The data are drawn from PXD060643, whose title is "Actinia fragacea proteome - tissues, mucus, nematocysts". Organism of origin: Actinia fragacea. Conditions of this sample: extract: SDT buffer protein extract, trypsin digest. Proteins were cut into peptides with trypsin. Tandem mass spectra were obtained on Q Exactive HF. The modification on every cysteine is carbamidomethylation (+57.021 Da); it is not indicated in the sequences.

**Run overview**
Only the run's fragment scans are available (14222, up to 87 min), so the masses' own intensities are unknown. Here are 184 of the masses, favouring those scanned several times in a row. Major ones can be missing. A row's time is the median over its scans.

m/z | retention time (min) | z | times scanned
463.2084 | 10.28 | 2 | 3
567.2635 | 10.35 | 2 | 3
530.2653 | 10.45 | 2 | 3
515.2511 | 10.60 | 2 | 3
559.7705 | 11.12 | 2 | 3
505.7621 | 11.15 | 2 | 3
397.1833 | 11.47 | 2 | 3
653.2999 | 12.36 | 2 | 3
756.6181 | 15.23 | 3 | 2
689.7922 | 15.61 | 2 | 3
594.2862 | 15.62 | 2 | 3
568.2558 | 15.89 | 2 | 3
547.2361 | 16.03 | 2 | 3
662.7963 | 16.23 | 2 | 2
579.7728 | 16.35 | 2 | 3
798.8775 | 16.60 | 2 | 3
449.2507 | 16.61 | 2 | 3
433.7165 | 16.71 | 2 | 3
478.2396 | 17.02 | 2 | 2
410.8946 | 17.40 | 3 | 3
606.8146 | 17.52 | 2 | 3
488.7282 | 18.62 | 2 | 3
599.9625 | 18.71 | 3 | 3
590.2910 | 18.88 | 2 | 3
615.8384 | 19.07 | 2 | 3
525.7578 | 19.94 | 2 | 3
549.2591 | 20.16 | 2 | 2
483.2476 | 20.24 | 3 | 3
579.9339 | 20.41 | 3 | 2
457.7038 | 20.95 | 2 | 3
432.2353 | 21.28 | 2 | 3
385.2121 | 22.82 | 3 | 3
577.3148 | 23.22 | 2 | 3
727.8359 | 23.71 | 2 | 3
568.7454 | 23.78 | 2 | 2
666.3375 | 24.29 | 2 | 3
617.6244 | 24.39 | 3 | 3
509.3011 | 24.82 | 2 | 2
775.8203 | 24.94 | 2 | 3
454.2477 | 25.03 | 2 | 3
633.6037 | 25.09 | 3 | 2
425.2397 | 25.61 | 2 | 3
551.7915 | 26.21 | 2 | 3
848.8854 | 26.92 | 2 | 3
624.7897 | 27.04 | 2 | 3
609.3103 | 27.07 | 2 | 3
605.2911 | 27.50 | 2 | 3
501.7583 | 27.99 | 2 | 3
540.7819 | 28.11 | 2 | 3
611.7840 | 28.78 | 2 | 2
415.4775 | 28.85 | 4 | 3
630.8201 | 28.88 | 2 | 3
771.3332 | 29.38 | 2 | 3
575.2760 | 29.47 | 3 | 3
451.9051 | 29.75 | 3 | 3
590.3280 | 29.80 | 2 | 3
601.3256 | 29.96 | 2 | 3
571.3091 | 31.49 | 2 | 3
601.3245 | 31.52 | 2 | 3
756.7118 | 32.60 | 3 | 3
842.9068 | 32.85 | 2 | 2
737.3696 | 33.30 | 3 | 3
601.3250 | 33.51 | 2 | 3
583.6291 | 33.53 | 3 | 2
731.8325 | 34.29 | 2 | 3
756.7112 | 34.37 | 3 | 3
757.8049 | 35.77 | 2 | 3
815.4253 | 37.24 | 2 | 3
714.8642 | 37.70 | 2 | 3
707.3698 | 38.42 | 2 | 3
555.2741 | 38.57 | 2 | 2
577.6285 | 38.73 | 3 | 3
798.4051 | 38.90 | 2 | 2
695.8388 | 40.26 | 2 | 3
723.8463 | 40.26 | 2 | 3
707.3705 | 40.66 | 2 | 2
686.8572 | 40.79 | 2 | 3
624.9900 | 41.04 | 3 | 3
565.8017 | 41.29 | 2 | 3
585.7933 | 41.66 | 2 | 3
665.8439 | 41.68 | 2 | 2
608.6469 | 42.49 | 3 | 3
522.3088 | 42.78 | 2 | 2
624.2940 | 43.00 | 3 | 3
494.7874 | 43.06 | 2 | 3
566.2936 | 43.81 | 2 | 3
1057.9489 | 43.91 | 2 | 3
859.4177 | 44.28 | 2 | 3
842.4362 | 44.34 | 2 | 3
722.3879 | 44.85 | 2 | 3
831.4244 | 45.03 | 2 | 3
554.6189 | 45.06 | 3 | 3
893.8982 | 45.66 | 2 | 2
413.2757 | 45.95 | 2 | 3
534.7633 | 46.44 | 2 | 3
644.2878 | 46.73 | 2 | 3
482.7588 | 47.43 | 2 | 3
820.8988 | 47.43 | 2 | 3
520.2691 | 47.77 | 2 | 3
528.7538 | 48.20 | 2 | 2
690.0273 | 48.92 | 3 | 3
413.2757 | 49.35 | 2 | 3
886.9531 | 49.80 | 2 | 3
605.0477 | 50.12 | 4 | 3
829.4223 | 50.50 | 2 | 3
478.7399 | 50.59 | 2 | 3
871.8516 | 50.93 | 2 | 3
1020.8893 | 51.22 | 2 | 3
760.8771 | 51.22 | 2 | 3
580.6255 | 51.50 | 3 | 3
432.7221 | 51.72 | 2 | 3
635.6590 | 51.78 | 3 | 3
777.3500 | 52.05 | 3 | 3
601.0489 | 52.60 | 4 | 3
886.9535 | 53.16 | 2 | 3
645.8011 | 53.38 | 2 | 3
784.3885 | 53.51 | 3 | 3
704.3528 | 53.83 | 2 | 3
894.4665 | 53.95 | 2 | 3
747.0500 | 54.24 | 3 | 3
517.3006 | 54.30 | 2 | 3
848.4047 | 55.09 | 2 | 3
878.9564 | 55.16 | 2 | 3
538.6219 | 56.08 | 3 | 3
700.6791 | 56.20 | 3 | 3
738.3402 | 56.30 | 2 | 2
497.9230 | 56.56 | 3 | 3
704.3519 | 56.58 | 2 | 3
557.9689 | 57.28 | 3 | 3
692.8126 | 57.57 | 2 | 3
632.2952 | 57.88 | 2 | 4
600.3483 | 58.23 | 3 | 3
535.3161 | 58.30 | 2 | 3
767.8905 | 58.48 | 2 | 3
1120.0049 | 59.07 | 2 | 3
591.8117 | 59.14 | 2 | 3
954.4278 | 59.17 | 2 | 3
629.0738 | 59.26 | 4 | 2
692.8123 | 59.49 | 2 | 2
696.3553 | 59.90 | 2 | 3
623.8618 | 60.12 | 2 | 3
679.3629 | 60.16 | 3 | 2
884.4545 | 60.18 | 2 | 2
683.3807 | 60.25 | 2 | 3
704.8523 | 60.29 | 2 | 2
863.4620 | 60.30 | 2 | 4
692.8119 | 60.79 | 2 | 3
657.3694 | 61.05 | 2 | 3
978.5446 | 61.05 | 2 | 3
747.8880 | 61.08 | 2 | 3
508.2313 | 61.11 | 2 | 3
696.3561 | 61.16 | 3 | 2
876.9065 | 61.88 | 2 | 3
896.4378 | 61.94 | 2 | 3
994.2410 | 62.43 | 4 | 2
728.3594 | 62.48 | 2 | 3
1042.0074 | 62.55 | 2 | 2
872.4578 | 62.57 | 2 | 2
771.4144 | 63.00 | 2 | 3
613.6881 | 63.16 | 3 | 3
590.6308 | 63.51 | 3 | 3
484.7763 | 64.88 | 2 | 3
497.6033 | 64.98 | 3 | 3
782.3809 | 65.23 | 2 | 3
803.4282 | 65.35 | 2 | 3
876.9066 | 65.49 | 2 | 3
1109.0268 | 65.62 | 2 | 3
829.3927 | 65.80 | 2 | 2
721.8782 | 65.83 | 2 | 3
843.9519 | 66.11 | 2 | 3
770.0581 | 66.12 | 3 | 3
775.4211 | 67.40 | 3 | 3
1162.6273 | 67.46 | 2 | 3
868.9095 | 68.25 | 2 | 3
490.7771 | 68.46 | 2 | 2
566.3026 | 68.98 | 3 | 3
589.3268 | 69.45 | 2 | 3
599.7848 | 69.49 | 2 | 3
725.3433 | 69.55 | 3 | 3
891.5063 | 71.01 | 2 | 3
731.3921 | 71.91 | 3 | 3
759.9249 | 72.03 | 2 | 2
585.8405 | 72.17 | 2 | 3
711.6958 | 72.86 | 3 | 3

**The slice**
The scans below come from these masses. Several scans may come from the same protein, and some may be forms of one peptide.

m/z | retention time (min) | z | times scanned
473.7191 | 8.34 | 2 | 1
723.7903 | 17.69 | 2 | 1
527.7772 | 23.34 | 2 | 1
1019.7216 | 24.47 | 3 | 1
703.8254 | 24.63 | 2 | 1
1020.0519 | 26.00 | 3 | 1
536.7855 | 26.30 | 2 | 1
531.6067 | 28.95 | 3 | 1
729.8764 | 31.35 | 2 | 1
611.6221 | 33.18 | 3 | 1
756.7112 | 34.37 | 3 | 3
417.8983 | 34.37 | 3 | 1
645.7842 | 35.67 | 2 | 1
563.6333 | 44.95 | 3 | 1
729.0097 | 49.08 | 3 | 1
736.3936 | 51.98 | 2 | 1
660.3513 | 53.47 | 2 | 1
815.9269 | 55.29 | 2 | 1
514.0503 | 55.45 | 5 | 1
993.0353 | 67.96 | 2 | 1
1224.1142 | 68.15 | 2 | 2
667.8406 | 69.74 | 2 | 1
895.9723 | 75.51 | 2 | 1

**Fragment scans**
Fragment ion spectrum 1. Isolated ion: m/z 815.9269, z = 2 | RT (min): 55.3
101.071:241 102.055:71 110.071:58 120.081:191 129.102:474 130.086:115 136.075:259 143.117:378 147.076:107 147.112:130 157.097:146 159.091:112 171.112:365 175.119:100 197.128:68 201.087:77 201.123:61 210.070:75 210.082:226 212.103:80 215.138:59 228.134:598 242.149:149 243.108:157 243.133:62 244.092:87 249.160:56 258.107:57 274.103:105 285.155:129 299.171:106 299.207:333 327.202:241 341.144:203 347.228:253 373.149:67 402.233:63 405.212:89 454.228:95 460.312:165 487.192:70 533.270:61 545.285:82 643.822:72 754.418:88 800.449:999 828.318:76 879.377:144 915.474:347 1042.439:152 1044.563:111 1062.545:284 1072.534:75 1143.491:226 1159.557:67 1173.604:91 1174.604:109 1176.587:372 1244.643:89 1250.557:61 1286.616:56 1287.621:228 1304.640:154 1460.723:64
Candidate peptides:
1. AVGVQNFDPNEISLK, probability 99%
From: Protein lethal(2)essential for life-like (LOC116299494, A0A6P8I5Z7, Actinia tenebrosa)
Explained peaks:
mz,ion
101.071,immonium Q
102.055,immonium E
120.081,immonium F
129.102,y1-H2O+
130.086,y1-NH3+
143.117,a2+
147.112,y1+
157.097,internal-VG
171.112,b2+
201.123,internal-IS
212.103,internal-PN
215.138,internal-EI-CO
228.134,b3+
243.108,internal-QN
243.133,internal-EI
244.092,internal-NE
285.155,internal-GVQ
299.207,a4+
327.202,b4+
341.144,internal-PNE
347.228,y3+
454.228,internal-PNEI
460.312,y4+
643.822,y11-H2O++
800.449,y7+
915.474,y8+
1062.545,y9+
1159.557,y10-NH3+
1176.587,y10+
1287.621,y11-NH3+
1304.640,y11+
1460.723,y13+

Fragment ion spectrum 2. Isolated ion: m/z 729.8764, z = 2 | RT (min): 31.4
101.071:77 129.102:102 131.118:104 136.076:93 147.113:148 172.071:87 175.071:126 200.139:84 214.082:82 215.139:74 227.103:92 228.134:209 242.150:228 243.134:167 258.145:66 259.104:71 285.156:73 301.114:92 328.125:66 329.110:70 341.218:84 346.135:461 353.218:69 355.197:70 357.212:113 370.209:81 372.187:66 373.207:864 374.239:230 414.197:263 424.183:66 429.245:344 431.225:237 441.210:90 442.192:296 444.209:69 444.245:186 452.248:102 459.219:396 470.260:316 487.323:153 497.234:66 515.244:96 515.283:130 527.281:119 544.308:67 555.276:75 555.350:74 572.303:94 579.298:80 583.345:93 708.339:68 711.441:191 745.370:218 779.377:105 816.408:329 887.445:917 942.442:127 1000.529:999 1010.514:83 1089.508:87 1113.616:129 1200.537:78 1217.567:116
Candidate peptides:
1. SSGNIIAATEAAPEK, probability 99%
From: Microtubule-associated protein Jupiter (LOC116295621, A0A6P8HVG6, Actinia tenebrosa)
Explained peaks:
mz,ion
129.102,y1-H2O+
147.113,y1+
172.071,internal-GN
175.071,b2+
200.139,internal-NI-CO
214.082,b3-H2O+
227.103,internal-PE
228.134,internal-NI
258.145,y2-H2O+
259.104,internal-SGN
285.156,internal-GNI
328.125,b4-H2O+
329.110,b4-NH3+
341.218,internal-NII
346.135,b4+
355.197,y3-H2O+
357.212,internal-IAAT
372.187,internal-SGNI
373.207,y3+
431.225,a5+
441.210,b5-H2O+
442.192,b5-NH3+
444.245,y4+
459.219,b5+
515.283,y5+
544.308,a6+
555.276,b6-NH3+
572.303,b6+
745.370,y7+
816.408,y8+
887.445,y9+
1000.529,y10+
1113.616,y11+

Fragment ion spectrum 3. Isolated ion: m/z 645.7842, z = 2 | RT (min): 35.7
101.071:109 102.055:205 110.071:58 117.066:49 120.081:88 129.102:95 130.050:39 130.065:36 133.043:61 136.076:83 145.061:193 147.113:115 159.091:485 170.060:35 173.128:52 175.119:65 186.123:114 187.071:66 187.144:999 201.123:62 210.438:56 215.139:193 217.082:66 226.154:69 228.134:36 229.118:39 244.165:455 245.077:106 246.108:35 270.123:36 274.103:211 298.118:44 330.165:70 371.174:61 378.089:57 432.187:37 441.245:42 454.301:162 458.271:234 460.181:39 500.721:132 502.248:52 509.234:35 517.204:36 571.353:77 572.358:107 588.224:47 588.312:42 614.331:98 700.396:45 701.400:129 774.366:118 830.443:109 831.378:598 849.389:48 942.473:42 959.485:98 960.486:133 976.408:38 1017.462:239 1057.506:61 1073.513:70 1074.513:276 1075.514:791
Candidate peptides:
1. SGEWGCCPLPK, probability 99%
From: Progranulin-like (LOC116298313, A0A6P8IC93, Actinia tenebrosa)
Explained peaks:
mz,ion
102.055,immonium E
117.066,a2+
129.102,y1-H2O+
133.043,immonium C(cam)
145.061,b2+
147.113,y1+
159.091,immonium W
226.154,y2-H2O+
244.165,y2+
246.108,a3+
274.103,b3+
371.174,internal-CPL
378.089,internal-GCC
432.187,a4+
454.301,y4+
460.181,b4+
500.721,y8-NH3++
509.234,y8++
517.204,b5+
614.331,y5+
774.366,y6+
831.378,y7+
1017.462,y8+

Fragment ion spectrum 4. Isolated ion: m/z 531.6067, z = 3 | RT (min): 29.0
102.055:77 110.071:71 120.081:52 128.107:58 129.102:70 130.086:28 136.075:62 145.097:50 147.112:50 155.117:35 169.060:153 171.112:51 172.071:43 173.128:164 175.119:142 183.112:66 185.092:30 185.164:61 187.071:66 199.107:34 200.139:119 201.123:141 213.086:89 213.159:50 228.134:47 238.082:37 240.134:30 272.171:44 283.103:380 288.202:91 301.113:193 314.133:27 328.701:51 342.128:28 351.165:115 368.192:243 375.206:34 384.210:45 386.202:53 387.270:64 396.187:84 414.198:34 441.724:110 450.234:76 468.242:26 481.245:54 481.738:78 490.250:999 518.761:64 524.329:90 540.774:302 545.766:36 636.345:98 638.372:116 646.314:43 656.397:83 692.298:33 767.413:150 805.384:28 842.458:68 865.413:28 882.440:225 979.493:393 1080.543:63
Candidate peptides: not identified

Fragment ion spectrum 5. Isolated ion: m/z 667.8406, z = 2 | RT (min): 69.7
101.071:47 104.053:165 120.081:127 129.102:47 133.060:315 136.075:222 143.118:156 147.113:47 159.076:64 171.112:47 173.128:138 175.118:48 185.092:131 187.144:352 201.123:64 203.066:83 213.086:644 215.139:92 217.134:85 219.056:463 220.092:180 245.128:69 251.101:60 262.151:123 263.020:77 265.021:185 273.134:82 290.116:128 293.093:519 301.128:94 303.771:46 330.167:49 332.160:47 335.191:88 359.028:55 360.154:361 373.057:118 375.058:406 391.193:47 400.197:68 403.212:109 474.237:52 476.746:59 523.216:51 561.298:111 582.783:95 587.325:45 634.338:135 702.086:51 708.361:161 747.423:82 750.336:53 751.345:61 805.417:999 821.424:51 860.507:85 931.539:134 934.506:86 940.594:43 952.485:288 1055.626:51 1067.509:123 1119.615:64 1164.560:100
Candidate peptides:
1. GLPDFPFGLESR, probability 99%
From: Betaine--homocysteine S-methyltransferase 1-like isoform X1 (LOC116297504, A0A6P8I1E8, Actinia tenebrosa)
Explained peaks:
mz,ion
120.081,immonium F
143.118,a2+
171.112,b2+
175.118,y1+
262.151,y2+
330.167,internal-LES
360.154,internal-PDF
391.193,y3+
403.212,y7++
476.746,y8++
561.298,y5+
582.783,y10++
708.361,y6+
805.417,y7+
952.485,y8+
1067.509,y9+
1164.560,y10+

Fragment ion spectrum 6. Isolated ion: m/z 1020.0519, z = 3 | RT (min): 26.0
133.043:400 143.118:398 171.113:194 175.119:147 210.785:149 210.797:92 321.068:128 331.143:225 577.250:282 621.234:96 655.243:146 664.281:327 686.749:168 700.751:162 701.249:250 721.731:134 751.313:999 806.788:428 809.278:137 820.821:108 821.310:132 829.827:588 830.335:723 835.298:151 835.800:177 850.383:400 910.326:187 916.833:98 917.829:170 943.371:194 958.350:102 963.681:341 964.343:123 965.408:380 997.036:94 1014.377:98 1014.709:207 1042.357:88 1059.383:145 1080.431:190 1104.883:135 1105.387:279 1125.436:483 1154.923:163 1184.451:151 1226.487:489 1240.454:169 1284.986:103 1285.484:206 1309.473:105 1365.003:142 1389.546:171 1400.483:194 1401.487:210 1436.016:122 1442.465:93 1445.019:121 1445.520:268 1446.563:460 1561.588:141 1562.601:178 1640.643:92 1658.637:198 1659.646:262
Candidate peptides:
1. AVCCSDHIHCCPN[Deamidated]GYTCDVSSGACNR, probability 98%
From: Progranulin-like (LOC116298313, A0A6P8IC93, Actinia tenebrosa)
Explained peaks:
mz,ion
133.043,immonium C(cam)
143.118,a2+
171.113,b2+
175.119,y1+
321.068,internal-CC
331.143,b3+
577.250,y5+
664.281,y6+
700.751,b11++
701.249,b11++ isotope
751.313,y7+
806.788,b13++
820.821,y15-H2O++
821.310,y15-NH3++
829.827,y15++
830.335,y15++ isotope
835.298,b14++
835.800,b14++ isotope
850.383,y8+
916.833,b15++
943.371,b8+
958.350,b16-H2O++
965.408,y9+
1014.377,parent-NH3+++
1014.709,parent-NH3+++ isotope
1080.431,b9+
1104.883,b18++
1105.387,b18++ isotope
1125.436,y10+
1226.487,y11+
1240.454,b10+
1389.546,y12+
1400.483,b11+
1401.487,b11+ isotope
1436.016,y24-NH3++
1446.563,y13+
1561.588,y14+
1562.601,y14+ isotope
1640.643,y15-H2O+
1658.637,y15+
1659.646,y15+ isotope

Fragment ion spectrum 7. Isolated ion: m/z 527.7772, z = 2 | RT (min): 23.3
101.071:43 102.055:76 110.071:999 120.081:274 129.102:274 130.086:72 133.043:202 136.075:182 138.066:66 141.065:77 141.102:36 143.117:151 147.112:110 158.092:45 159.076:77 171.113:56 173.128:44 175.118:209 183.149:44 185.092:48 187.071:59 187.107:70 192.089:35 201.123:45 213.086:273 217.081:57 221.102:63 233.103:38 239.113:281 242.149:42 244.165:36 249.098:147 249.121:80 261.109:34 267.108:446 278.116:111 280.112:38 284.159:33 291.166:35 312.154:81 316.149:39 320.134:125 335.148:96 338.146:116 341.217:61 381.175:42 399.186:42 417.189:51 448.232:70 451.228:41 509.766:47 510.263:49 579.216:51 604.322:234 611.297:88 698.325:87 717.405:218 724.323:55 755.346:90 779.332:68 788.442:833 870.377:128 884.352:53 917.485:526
Candidate peptides:
1. HEALGLCVR, probability 99%
From: Uncharacterized protein LOC116293562 (LOC116293562, A0A6P8HMC5, Actinia tenebrosa)
Explained peaks:
mz,ion
102.055,immonium E
110.071,immonium H
133.043,immonium C(cam)
143.117,internal-LG-CO
158.092,y1-NH3+
171.113,internal-LG
175.118,y1+
239.113,a2+
242.149,internal-ALG
249.098,b2-H2O+
267.108,b2+
320.134,b3-H2O+
338.146,b3+
417.189,y3-NH3+
451.228,b4+
604.322,y5+
717.405,y6+
788.442,y7+
917.485,y8+

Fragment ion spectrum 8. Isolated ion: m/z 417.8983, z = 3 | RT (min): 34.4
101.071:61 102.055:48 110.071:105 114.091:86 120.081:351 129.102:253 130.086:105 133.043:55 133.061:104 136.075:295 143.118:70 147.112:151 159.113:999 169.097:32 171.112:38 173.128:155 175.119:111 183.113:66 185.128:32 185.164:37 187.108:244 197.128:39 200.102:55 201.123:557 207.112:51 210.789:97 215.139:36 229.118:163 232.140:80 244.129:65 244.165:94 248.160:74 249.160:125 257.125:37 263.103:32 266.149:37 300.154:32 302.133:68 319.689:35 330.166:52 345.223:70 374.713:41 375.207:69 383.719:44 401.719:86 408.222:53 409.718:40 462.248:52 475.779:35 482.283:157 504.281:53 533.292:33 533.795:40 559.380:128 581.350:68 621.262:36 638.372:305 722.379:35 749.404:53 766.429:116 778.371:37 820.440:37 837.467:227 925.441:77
Candidate peptides:
1. SVDIAQGVHLGR, probability 99%
From: S-adenosylmethionine synthase (LOC116303936, A0A6P8IT70, Actinia tenebrosa)
Explained peaks:
mz,ion
101.071,immonium Q
110.071,immonium H
143.118,internal-LG-CO
159.113,a2+
169.097,b2-H2O+
171.112,internal-LG
175.119,y1+
185.128,internal-IA
187.108,b2+
200.102,internal-AQ
201.123,internal-DI-CO
229.118,internal-DI
232.140,y2+
257.125,internal-AQG
300.154,internal-DIA
302.133,b3+
319.689,y6++
345.223,y3+
375.207,y7-NH3++
383.719,y7++
475.779,y9++
482.283,y4+
533.292,y10++
533.795,y10++ isotope
581.350,y5+
638.372,y6+
749.404,y7-NH3+
766.429,y7+
820.440,y8-NH3+
837.467,y8+

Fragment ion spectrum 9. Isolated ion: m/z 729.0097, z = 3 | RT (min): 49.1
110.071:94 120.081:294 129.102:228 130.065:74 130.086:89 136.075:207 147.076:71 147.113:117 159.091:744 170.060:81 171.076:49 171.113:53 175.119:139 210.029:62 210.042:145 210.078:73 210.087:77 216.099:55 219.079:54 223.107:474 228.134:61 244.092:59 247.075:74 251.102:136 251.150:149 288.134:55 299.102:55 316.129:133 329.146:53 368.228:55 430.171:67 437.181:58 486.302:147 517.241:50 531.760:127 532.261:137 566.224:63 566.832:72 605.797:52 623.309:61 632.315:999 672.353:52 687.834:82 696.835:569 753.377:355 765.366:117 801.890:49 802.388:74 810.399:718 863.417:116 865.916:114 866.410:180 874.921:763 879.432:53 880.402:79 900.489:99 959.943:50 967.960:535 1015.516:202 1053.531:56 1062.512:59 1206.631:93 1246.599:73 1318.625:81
Candidate peptides: not identified

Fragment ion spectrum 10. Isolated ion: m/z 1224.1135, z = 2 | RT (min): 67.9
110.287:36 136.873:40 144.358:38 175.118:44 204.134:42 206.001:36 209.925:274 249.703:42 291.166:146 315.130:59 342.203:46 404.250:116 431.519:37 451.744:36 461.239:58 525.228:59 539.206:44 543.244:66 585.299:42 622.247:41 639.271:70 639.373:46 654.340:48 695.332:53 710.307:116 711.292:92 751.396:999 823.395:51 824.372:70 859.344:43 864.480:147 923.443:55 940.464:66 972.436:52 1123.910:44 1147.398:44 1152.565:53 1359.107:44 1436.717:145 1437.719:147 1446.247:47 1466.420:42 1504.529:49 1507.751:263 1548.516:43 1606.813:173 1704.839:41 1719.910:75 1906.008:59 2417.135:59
Candidate peptides:
1. EVANEGGALVAGNICQIPSYLSGK, probability 99%
From: Betaine--homocysteine S-methyltransferase 1-like isoform X1 (LOC116297504, A0A6P8I1E8, Actinia tenebrosa)
Explained peaks:
mz,ion
204.134,y2+
291.166,y3+
315.130,internal-ANE
404.250,y4+
461.239,internal-IPSY
525.228,b5-H2O+
543.244,b5+
639.271,b7-H2O+
654.340,y6+
710.307,b8-H2O+
711.292,b8-NH3+
751.396,y7+
823.395,b9-H2O+
824.372,b9-NH3+
864.480,y8+
923.443,b10-NH3+
940.464,b10+
1152.565,y10+
1436.717,y13+
1437.719,y13+ isotope
1507.751,y14+
1606.813,y15+
1719.910,y16+

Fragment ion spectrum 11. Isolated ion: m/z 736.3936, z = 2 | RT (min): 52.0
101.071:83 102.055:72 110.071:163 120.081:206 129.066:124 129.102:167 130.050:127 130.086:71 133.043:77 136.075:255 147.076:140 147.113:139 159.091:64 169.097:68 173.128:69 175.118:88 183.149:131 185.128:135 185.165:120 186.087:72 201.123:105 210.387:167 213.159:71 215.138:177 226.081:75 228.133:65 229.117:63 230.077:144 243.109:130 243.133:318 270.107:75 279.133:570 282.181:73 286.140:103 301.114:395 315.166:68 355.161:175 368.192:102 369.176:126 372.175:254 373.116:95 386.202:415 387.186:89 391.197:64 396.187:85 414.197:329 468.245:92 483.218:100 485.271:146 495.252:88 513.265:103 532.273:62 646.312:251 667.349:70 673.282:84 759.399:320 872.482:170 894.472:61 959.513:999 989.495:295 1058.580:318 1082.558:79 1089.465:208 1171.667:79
Candidate peptides:
1. AGGDLVSILNQQEK, probability 99%
From: Uncharacterized protein LOC116296722 (LOC116296722, A0A6P8HZ03, Actinia tenebrosa)
Explained peaks:
mz,ion
101.071,a2+
102.055,immonium E
129.066,b2+
129.102,y1-H2O+
130.086,y1-NH3+
147.113,y1+
173.128,internal-SI-CO
185.165,internal-LV-CO
186.087,b3+
201.123,internal-SI
213.159,internal-LV
228.133,internal-LN
229.117,internal-DL
230.077,internal-GGD
243.109,internal-NQ
286.140,internal-GDL
301.114,b4+
386.202,y3-H2O+
387.186,y3-NH3+
396.187,b5-H2O+
414.197,b5+
485.271,a6+
495.252,b6-H2O+
513.265,b6+
532.273,y4+
646.312,y5+
759.399,y6+
872.482,y7+
959.513,y8+
1058.580,y9+
1171.667,y10+

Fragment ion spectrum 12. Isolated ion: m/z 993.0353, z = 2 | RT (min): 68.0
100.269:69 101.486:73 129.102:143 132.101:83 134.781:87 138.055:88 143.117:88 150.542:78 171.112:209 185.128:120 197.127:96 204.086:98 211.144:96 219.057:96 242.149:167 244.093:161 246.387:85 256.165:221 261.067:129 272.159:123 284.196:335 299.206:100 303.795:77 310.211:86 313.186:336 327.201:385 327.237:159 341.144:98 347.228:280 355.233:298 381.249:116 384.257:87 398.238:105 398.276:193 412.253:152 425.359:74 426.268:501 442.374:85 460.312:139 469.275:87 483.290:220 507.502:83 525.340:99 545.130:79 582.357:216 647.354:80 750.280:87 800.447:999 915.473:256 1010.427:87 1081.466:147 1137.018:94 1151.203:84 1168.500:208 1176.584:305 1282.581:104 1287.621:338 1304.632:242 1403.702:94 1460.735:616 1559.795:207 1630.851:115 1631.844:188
Against scan 1, this peptide measures about 354.22 Da heavier. The peaks in common include that scan's y3+, y4+, y7+, y8+, y10+, y11+ and y13+. Moved by the same mass: that scan's b2+ to 525.340 (b6+ here), b3+ to 582.357 (b7+ here).
Candidate peptides:
1. VALAAVGVQNFDPNEISLK, probability 99%
From: Protein lethal(2)essential for life-like (LOC116299494, A0A6P8I5Z7, Actinia tenebrosa)
Explained peaks:
mz,ion
129.102,y1-H2O+
143.117,a2+
171.112,b2+
185.128,internal-AL
242.149,internal-AAV
244.093,internal-NE
256.165,internal-ALA
284.196,b3+
327.201,internal-ALAA
327.237,a4+
341.144,internal-PNE
347.228,y3+
355.233,b4+
398.276,a5+
426.268,b5+
460.312,y4+
525.340,b6+
582.357,b7+
800.447,y7+
915.473,y8+
1176.584,y10+
1287.621,y11-NH3+
1304.632,y11+
1403.702,y12+
1460.735,y13+
1559.795,y14+
1630.851,y15+
1631.844,y15+ isotope

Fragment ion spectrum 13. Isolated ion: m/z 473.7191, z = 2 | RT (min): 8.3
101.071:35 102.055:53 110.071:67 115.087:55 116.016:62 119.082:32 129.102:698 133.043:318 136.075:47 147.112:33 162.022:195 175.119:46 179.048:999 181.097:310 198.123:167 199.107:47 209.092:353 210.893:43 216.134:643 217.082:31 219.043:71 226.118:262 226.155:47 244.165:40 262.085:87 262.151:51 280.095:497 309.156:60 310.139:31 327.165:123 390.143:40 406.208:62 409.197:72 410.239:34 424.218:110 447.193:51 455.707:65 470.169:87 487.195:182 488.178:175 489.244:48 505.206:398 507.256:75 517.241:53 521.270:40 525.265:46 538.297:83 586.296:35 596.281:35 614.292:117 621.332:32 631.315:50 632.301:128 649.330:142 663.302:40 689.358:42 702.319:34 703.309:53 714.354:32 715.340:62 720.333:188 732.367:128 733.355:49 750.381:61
Candidate peptides: no confident match

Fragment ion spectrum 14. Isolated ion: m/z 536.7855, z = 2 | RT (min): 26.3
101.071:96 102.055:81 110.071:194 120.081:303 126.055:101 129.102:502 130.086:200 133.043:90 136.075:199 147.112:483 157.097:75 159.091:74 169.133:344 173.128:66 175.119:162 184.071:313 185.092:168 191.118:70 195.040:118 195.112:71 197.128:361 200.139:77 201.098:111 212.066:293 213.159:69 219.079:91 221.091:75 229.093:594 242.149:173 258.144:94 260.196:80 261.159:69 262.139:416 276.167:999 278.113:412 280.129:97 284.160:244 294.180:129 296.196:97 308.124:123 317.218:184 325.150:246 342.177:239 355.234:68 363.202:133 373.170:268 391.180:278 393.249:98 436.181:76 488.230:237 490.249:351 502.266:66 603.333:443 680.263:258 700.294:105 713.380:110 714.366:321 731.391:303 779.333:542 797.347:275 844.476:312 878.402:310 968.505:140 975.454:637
Candidate peptides:
1. NNLQLVEDK, probability 99%
From: Small glutamine-rich tetratricopeptide repeat-containing protein alpha-like (LOC116307820, A0A6P8J2Y9, Actinia tenebrosa)
Explained peaks:
mz,ion
101.071,immonium Q
102.055,immonium E
129.102,y1-H2O+
130.086,y1-NH3+
147.112,y1+
201.098,a2+
212.066,b2-NH3+
229.093,b2+
262.139,y2+
325.150,b3-NH3+
342.177,b3+
355.234,internal-LQL
373.170,y3-H2O+
391.180,y3+
490.249,y4+
603.333,y5+
713.380,y6-H2O+
714.366,y6-NH3+
731.391,y6+
844.476,y7+

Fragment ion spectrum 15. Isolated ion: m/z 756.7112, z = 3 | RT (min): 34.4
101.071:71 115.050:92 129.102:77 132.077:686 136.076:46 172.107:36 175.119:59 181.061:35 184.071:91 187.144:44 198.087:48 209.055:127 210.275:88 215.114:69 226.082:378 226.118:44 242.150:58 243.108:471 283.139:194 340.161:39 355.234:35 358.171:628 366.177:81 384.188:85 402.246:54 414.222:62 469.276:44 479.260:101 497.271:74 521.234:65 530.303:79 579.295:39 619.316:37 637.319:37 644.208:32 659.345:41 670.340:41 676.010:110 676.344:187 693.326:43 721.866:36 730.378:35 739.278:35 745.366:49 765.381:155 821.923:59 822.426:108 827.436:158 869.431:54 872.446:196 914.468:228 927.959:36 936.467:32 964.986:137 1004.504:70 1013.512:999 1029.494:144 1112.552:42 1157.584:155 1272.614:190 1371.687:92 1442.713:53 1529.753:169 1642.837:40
Candidate peptides:
1. NQPGQTISAVDKDSPAEQGGLR, probability 99%
From: Na(+)/H(+) exchange regulatory cofactor NHE-RF1-like (LOC116300885, A0A6P8IG82, Actinia tenebrosa)
Explained peaks:
mz,ion
101.071,immonium Q
115.050,internal-GG
175.119,y1+
215.114,a2+
226.082,b2-NH3+
226.118,internal-QP
243.108,b2+
283.139,internal-QPG
340.161,b3+
384.188,internal-PGQT
402.246,y4+
414.222,y8++
497.271,internal-PGQTI
530.303,y5+
579.295,y11++
659.345,y6+
676.010,y20+++
676.344,y20+++ isotope
721.866,y14++
730.378,y7+
765.381,y15++
821.923,y16++
822.426,y16++ isotope
827.436,y8+
872.446,y17++
914.468,y9+
927.959,y18-NH3++
936.467,y18++
964.986,y19++
1004.504,y20-H2O++
1013.512,y20++
1029.494,y10+
1157.584,y11+
1272.614,y12+
1371.687,y13+
1442.713,y14+
1529.753,y15+
1642.837,y16+

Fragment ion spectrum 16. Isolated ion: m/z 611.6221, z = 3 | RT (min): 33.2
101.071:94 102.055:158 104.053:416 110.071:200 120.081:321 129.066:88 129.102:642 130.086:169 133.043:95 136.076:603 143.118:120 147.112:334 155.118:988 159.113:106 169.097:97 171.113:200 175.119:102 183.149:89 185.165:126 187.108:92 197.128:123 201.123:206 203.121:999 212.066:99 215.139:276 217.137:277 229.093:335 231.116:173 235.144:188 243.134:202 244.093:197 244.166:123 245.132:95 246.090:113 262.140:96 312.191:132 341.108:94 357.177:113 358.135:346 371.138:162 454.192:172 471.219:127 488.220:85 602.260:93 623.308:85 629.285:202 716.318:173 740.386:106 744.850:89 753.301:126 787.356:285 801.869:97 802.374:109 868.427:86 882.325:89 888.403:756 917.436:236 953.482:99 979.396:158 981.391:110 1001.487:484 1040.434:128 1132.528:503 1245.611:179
Candidate peptides:
1. VMNNELMITASHESEK, probability 99%
From: Protein lethal(2)essential for life-like (LOC116299494, A0A6P8I5Z7, Actinia tenebrosa)
Explained peaks:
mz,ion
102.055,immonium E
104.053,immonium M
110.071,immonium H
129.102,y1-H2O+
130.086,y1-NH3+
147.112,y1+
203.121,a2+
231.116,b2+
357.177,internal-NEL
358.135,internal-NNE
471.219,internal-NNEL
488.220,internal-NELM
623.308,y11++
629.285,y5+
716.318,y6+
744.850,y13++
787.356,y7+
801.869,y14++
802.374,y14++ isotope
888.403,y8+
1001.487,y9+
1132.528,y10+
1245.611,y11+

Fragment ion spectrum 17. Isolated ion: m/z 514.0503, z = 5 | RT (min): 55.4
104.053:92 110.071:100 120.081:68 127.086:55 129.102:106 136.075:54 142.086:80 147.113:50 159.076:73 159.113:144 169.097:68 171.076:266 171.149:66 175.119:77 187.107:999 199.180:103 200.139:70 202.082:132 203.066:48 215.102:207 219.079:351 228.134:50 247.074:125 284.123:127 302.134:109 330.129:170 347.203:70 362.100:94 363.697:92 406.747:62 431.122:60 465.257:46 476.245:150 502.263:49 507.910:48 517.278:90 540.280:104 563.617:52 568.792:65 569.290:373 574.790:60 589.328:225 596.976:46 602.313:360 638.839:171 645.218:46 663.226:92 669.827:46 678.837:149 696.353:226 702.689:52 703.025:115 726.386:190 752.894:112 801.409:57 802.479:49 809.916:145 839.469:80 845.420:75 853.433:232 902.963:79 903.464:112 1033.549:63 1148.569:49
Candidate peptides:
1. DVDMDSVVSNLDKDGHLHIEATR, probability 99%
From: Protein lethal(2)essential for life-like (LOC116299494, A0A6P8I5Z7, Actinia tenebrosa)
Explained peaks:
mz,ion
104.053,immonium M
110.071,immonium H
175.119,y1+
187.107,a2+
200.139,internal-NL-CO
202.082,internal-SN
203.066,internal-DS
215.102,b2+
219.079,internal-DM-CO
228.134,internal-NL
247.074,internal-DM
302.134,a3+
330.129,b3+
347.203,y3+
362.100,internal-DMD
363.697,y6++
476.245,y4+
502.263,y13+++
517.278,y9++
540.280,y14+++
569.290,y15+++
574.790,y10++
589.328,y5+
602.313,y16+++
638.839,y11++
645.218,b6-H2O+
663.226,b6+
696.353,y12++
702.689,y19+++
703.025,y19+++ isotope
726.386,y6+
752.894,y13++
801.409,y14-NH3++
809.916,y14++
839.469,y7+
853.433,y15++
902.963,y16++
903.464,y16++ isotope
1033.549,y9+
1148.569,y10+

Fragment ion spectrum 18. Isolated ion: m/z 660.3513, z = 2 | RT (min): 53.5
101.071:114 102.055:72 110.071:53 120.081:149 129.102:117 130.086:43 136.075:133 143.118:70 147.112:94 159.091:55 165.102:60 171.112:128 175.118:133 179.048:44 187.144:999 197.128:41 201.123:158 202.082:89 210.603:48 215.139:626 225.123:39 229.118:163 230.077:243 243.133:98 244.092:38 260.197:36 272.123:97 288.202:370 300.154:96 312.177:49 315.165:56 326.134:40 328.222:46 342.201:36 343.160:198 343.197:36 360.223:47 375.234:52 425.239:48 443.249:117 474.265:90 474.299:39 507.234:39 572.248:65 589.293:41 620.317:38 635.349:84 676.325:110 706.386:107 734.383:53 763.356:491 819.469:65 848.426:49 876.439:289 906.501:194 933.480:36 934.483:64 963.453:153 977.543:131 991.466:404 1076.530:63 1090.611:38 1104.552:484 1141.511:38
Candidate peptides:
1. NDLASLAFQNVK, probability 99%
From: Uncharacterized protein LOC116296722 (LOC116296722, A0A6P8HZ03, Actinia tenebrosa)
Explained peaks:
mz,ion
101.071,immonium Q
120.081,immonium F
129.102,y1-H2O+
130.086,y1-NH3+
147.112,y1+
202.082,a2+
230.077,b2+
315.165,a3+
326.134,b3-NH3+
343.160,b3+
343.197,y3-NH3+
360.223,y3+
635.349,y5+
706.386,y6+
819.469,y7+
906.501,y8+
977.543,y9+

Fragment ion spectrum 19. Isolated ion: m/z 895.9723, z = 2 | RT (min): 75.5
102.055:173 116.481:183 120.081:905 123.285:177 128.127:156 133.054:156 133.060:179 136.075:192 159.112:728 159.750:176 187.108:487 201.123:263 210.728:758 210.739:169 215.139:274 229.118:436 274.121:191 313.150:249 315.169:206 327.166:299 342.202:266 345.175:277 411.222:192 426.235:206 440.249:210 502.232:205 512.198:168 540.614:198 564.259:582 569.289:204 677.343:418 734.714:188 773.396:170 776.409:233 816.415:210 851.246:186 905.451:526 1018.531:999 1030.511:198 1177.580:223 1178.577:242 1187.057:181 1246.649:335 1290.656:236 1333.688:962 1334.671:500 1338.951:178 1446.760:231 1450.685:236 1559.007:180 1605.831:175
Candidate peptides:
1. SVGTLSDIIEVISNSEK, probability 99%
From: Uncharacterized protein LOC116292684 (LOC116292684, A0A6P8HHL7, Actinia tenebrosa)
Explained peaks:
mz,ion
102.055,immonium E
159.112,a2+
187.108,b2+
201.123,internal-LS
215.139,internal-TL
327.166,b4-H2O+
345.175,b4+
440.249,b5-H2O+
564.259,y5+
677.343,y6+
773.396,b8+
776.409,y7+
905.451,y8+
1018.531,y9+
1246.649,y11+
1333.688,y12+
1446.760,y13+
Probably co-isolated: DILCLFDVDGTVTPAR (2+), giving b2+ 229.118, b3+ 342.202, b4+ 502.232, y8+ 816.415, y10+ 1030.511, y11+ 1177.580, y12+ 1290.656, y13+ 1450.685

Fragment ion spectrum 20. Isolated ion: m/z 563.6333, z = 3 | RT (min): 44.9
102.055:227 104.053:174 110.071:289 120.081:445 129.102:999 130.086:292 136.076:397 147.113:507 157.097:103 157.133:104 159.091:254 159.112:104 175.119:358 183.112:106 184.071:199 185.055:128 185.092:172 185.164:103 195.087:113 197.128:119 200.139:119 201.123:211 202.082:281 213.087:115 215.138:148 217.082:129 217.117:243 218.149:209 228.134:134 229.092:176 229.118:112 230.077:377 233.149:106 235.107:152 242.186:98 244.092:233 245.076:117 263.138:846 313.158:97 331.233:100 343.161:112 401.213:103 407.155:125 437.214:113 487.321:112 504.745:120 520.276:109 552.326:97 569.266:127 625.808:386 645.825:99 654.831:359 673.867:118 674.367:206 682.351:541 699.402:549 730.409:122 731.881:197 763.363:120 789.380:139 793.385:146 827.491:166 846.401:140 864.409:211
Candidate peptides:
1. NDINEYLKPDGVIAK, probability 99%
From: Prominin-1-A-like (LOC116296888, A0A6P8HWU3, Actinia tenebrosa)
Explained peaks:
mz,ion
102.055,immonium E
129.102,y1-H2O+
130.086,y1-NH3+
136.076,immonium Y
147.113,y1+
200.139,y2-H2O+
201.123,y2-NH3+
202.082,a2+
218.149,y2+
230.077,b2+
331.233,y3+
343.161,b3+
407.155,internal-NEY
487.321,y5+
552.326,y10++
673.867,y12++
699.402,y7+
730.409,y13++
827.491,y8+

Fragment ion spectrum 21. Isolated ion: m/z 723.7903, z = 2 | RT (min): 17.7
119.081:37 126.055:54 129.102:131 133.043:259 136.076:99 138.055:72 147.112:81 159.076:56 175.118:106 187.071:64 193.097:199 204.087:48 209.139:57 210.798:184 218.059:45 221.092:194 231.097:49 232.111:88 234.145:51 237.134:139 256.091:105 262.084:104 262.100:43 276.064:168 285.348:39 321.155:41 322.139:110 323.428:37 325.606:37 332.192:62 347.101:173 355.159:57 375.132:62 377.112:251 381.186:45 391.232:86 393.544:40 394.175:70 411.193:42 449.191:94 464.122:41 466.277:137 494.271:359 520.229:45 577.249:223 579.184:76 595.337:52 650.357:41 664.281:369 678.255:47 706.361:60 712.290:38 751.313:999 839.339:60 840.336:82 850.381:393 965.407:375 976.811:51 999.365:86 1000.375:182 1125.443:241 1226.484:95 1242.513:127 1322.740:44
Against scan 6, the neutral mass is about 1611.57 Da lighter. The peaks in common include scan 6's y1+, y5+, y6+, y7+, y8+, y9+, y10+ and y11+.
Candidate peptides:
1. GYTCDVSSGACNR, probability 99%
From: Progranulin-like (LOC116298313, A0A6P8IC93, Actinia tenebrosa)
Explained peaks:
mz,ion
133.043,immonium C(cam)
136.076,immonium Y
175.118,y1+
193.097,a2+
221.092,b2+
262.084,internal-TC
276.064,internal-CD
322.139,b3+
375.132,internal-CDV
377.112,internal-TCD
449.191,y3+
520.229,y4+
577.249,y5+
579.184,b5-H2O+
664.281,y6+
678.255,b6-H2O+
751.313,y7+
850.381,y8+
965.407,y9+
1125.443,y10+
1226.484,y11+

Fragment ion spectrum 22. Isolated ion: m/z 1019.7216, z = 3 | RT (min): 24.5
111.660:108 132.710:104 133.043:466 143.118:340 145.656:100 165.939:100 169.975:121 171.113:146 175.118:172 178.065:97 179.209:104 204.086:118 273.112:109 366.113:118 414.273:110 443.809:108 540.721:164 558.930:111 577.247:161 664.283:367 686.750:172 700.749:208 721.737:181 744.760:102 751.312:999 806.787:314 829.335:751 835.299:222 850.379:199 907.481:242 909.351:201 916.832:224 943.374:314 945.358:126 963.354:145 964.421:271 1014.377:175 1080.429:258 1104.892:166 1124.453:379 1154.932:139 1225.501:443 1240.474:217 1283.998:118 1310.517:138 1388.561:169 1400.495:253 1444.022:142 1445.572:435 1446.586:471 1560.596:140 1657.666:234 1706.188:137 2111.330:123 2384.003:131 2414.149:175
Against scan 6, the neutral mass is about 0.99 Da lighter. Recurring here: that scan's b11+, b11++, y1+, y5+, y6+, y7+, y8+ and y13+. Shifted by that mass, divided by the ion's charge: that scan's y14+ to 1560.596, y15+ to 1657.666, y15++ to 829.335.
Candidate peptides:
1. AVCCSDHIHCCPNGYTCDVSSGACNR, probability 99%
From: Progranulin-like (LOC116298313, A0A6P8IC93, Actinia tenebrosa)
Explained peaks:
mz,ion
133.043,immonium C(cam)
143.118,a2+
171.113,b2+
175.118,y1+
540.721,b9++
577.247,y5+
664.283,y6+
700.749,b11++
751.312,y7+
829.335,y15++
850.379,y8+
909.351,y16++
943.374,b8+
1080.429,b9+
1240.474,b10+
1283.998,y22++
1400.495,b11+
1444.022,y24++
1446.586,y13+
1560.596,y14+
1657.666,y15+

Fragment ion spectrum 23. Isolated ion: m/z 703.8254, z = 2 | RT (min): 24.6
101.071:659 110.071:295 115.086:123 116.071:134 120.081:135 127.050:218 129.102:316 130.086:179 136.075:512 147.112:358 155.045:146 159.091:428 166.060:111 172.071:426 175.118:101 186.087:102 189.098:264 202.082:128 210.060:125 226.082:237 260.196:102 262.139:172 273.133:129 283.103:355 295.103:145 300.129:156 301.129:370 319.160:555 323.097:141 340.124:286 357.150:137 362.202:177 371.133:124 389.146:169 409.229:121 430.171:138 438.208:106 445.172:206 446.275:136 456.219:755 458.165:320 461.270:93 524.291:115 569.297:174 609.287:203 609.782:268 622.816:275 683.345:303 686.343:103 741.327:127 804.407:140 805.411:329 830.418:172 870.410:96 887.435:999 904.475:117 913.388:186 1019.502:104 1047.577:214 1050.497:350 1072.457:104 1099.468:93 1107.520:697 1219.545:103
Candidate peptides:
1. GNQGYGFNLHGDK, probability 99%
From: Na(+)/H(+) exchange regulatory cofactor NHE-RF1-like (LOC116300885, A0A6P8IG82, Actinia tenebrosa)
Explained peaks:
mz,ion
101.071,immonium Q
110.071,immonium H
120.081,immonium F
129.102,y1-H2O+
130.086,y1-NH3+
136.075,immonium Y
147.112,y1+
155.045,b2-NH3+
172.071,b2+
186.087,internal-QG
262.139,y2+
283.103,b3-NH3+
300.129,b3+
319.160,y3+
340.124,b4-NH3+
357.150,b4+
438.208,y4-H2O+
456.219,y4+
569.297,y5+
609.287,y11-H2O++
609.782,y11-NH3++
683.345,y6+
830.418,y7+
870.410,y8-NH3+
887.435,y8+
1050.497,y9+
1107.520,y10+

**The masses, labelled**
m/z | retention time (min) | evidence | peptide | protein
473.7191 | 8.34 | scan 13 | unlabelled | -
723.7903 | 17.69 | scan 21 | GYTCDVSSGACNR | Progranulin-like (A0A6P8IC93)
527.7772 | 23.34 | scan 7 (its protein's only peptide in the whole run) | HEALGLCVR | Uncharacterized protein LOC116293562 (A0A6P8HMC5) (rests on one peptide)
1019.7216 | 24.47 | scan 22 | AVCCSDHIHCCPNGYTCDVSSGACNR | Progranulin-like (A0A6P8IC93)
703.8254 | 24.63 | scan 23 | GNQGYGFNLHGDK | Na(+)/H(+) exchange regulatory cofactor NHE-RF1-like (A0A6P8IG82)
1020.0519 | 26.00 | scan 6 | AVCCSDHIHCCPN[Deamidated]GYTCDVSSGACNR | Progranulin-like (A0A6P8IC93)
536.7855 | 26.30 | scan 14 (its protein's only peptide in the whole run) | NNLQLVEDK | Small glutamine-rich tetratricopeptide repeat-containing protein alpha-like (A0A6P8J2Y9) (rests on one peptide)
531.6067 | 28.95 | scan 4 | unlabelled | -
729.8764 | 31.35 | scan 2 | SSGNIIAATEAAPEK | Microtubule-associated protein Jupiter (A0A6P8HVG6)
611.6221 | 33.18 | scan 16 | VMNNELMITASHESEK | Protein lethal(2)essential for life-like (A0A6P8I5Z7)
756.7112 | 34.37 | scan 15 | NQPGQTISAVDKDSPAEQGGLR | Na(+)/H(+) exchange regulatory cofactor NHE-RF1-like (A0A6P8IG82)
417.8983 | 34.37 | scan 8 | SVDIAQGVHLGR | S-adenosylmethionine synthase (A0A6P8IT70)
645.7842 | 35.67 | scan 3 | SGEWGCCPLPK | Progranulin-like (A0A6P8IC93)
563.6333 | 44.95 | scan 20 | NDINEYLKPDGVIAK | Prominin-1-A-like (A0A6P8HWU3)
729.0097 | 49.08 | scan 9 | unlabelled | -
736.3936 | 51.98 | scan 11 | AGGDLVSILNQQEK | Uncharacterized protein LOC116296722 (A0A6P8HZ03)
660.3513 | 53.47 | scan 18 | NDLASLAFQNVK | Uncharacterized protein LOC116296722 (A0A6P8HZ03)
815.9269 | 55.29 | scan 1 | AVGVQNFDPNEISLK | Protein lethal(2)essential for life-like (A0A6P8I5Z7)
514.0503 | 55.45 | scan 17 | DVDMDSVVSNLDKDGHLHIEATR | Protein lethal(2)essential for life-like (A0A6P8I5Z7)
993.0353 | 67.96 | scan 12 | VALAAVGVQNFDPNEISLK | Protein lethal(2)essential for life-like (A0A6P8I5Z7)
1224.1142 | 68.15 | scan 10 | EVANEGGALVAGNICQIPSYLSGK | Betaine--homocysteine S-methyltransferase 1-like isoform X1 (A0A6P8I1E8)
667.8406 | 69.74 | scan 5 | GLPDFPFGLESR | Betaine--homocysteine S-methyltransferase 1-like isoform X1 (A0A6P8I1E8)
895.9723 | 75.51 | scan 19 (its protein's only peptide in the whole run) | SVGTLSDIIEVISNSEK | Uncharacterized protein LOC116292684 (A0A6P8HHL7) (rests on one peptide)

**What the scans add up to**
- Scans 1, 12, 16 and 17: 4 peptides of Protein lethal(2)essential for life-like (LOC116299494, A0A6P8I5Z7, Actinia tenebrosa). These scans cover residues 35-53, 147-162 and 180-202 of its 220 residues.
- Scans 3, 6, 21 and 22: 3 peptides of Progranulin-like (LOC116298313, A0A6P8IC93, Actinia tenebrosa). These scans cover residues 143-179 of its 437 residues.
- Scans 5 and 10: 2 peptides of Betaine--homocysteine S-methyltransferase 1-like isoform X1 (LOC116297504, A0A6P8I1E8, Actinia tenebrosa). These scans cover residues 102-125 and 260-271 of its 408 residues.
- Scans 11 and 18: 2 peptides of Uncharacterized protein LOC116296722 (LOC116296722, A0A6P8HZ03, Actinia tenebrosa). These scans cover residues 2001-2014 and 2614-2625 of its 2756 residues.
- Scans 15 and 23: 2 peptides of Na(+)/H(+) exchange regulatory cofactor NHE-RF1-like (LOC116300885, A0A6P8IG82, Actinia tenebrosa). These scans cover residues 18-52 of its 272 residues.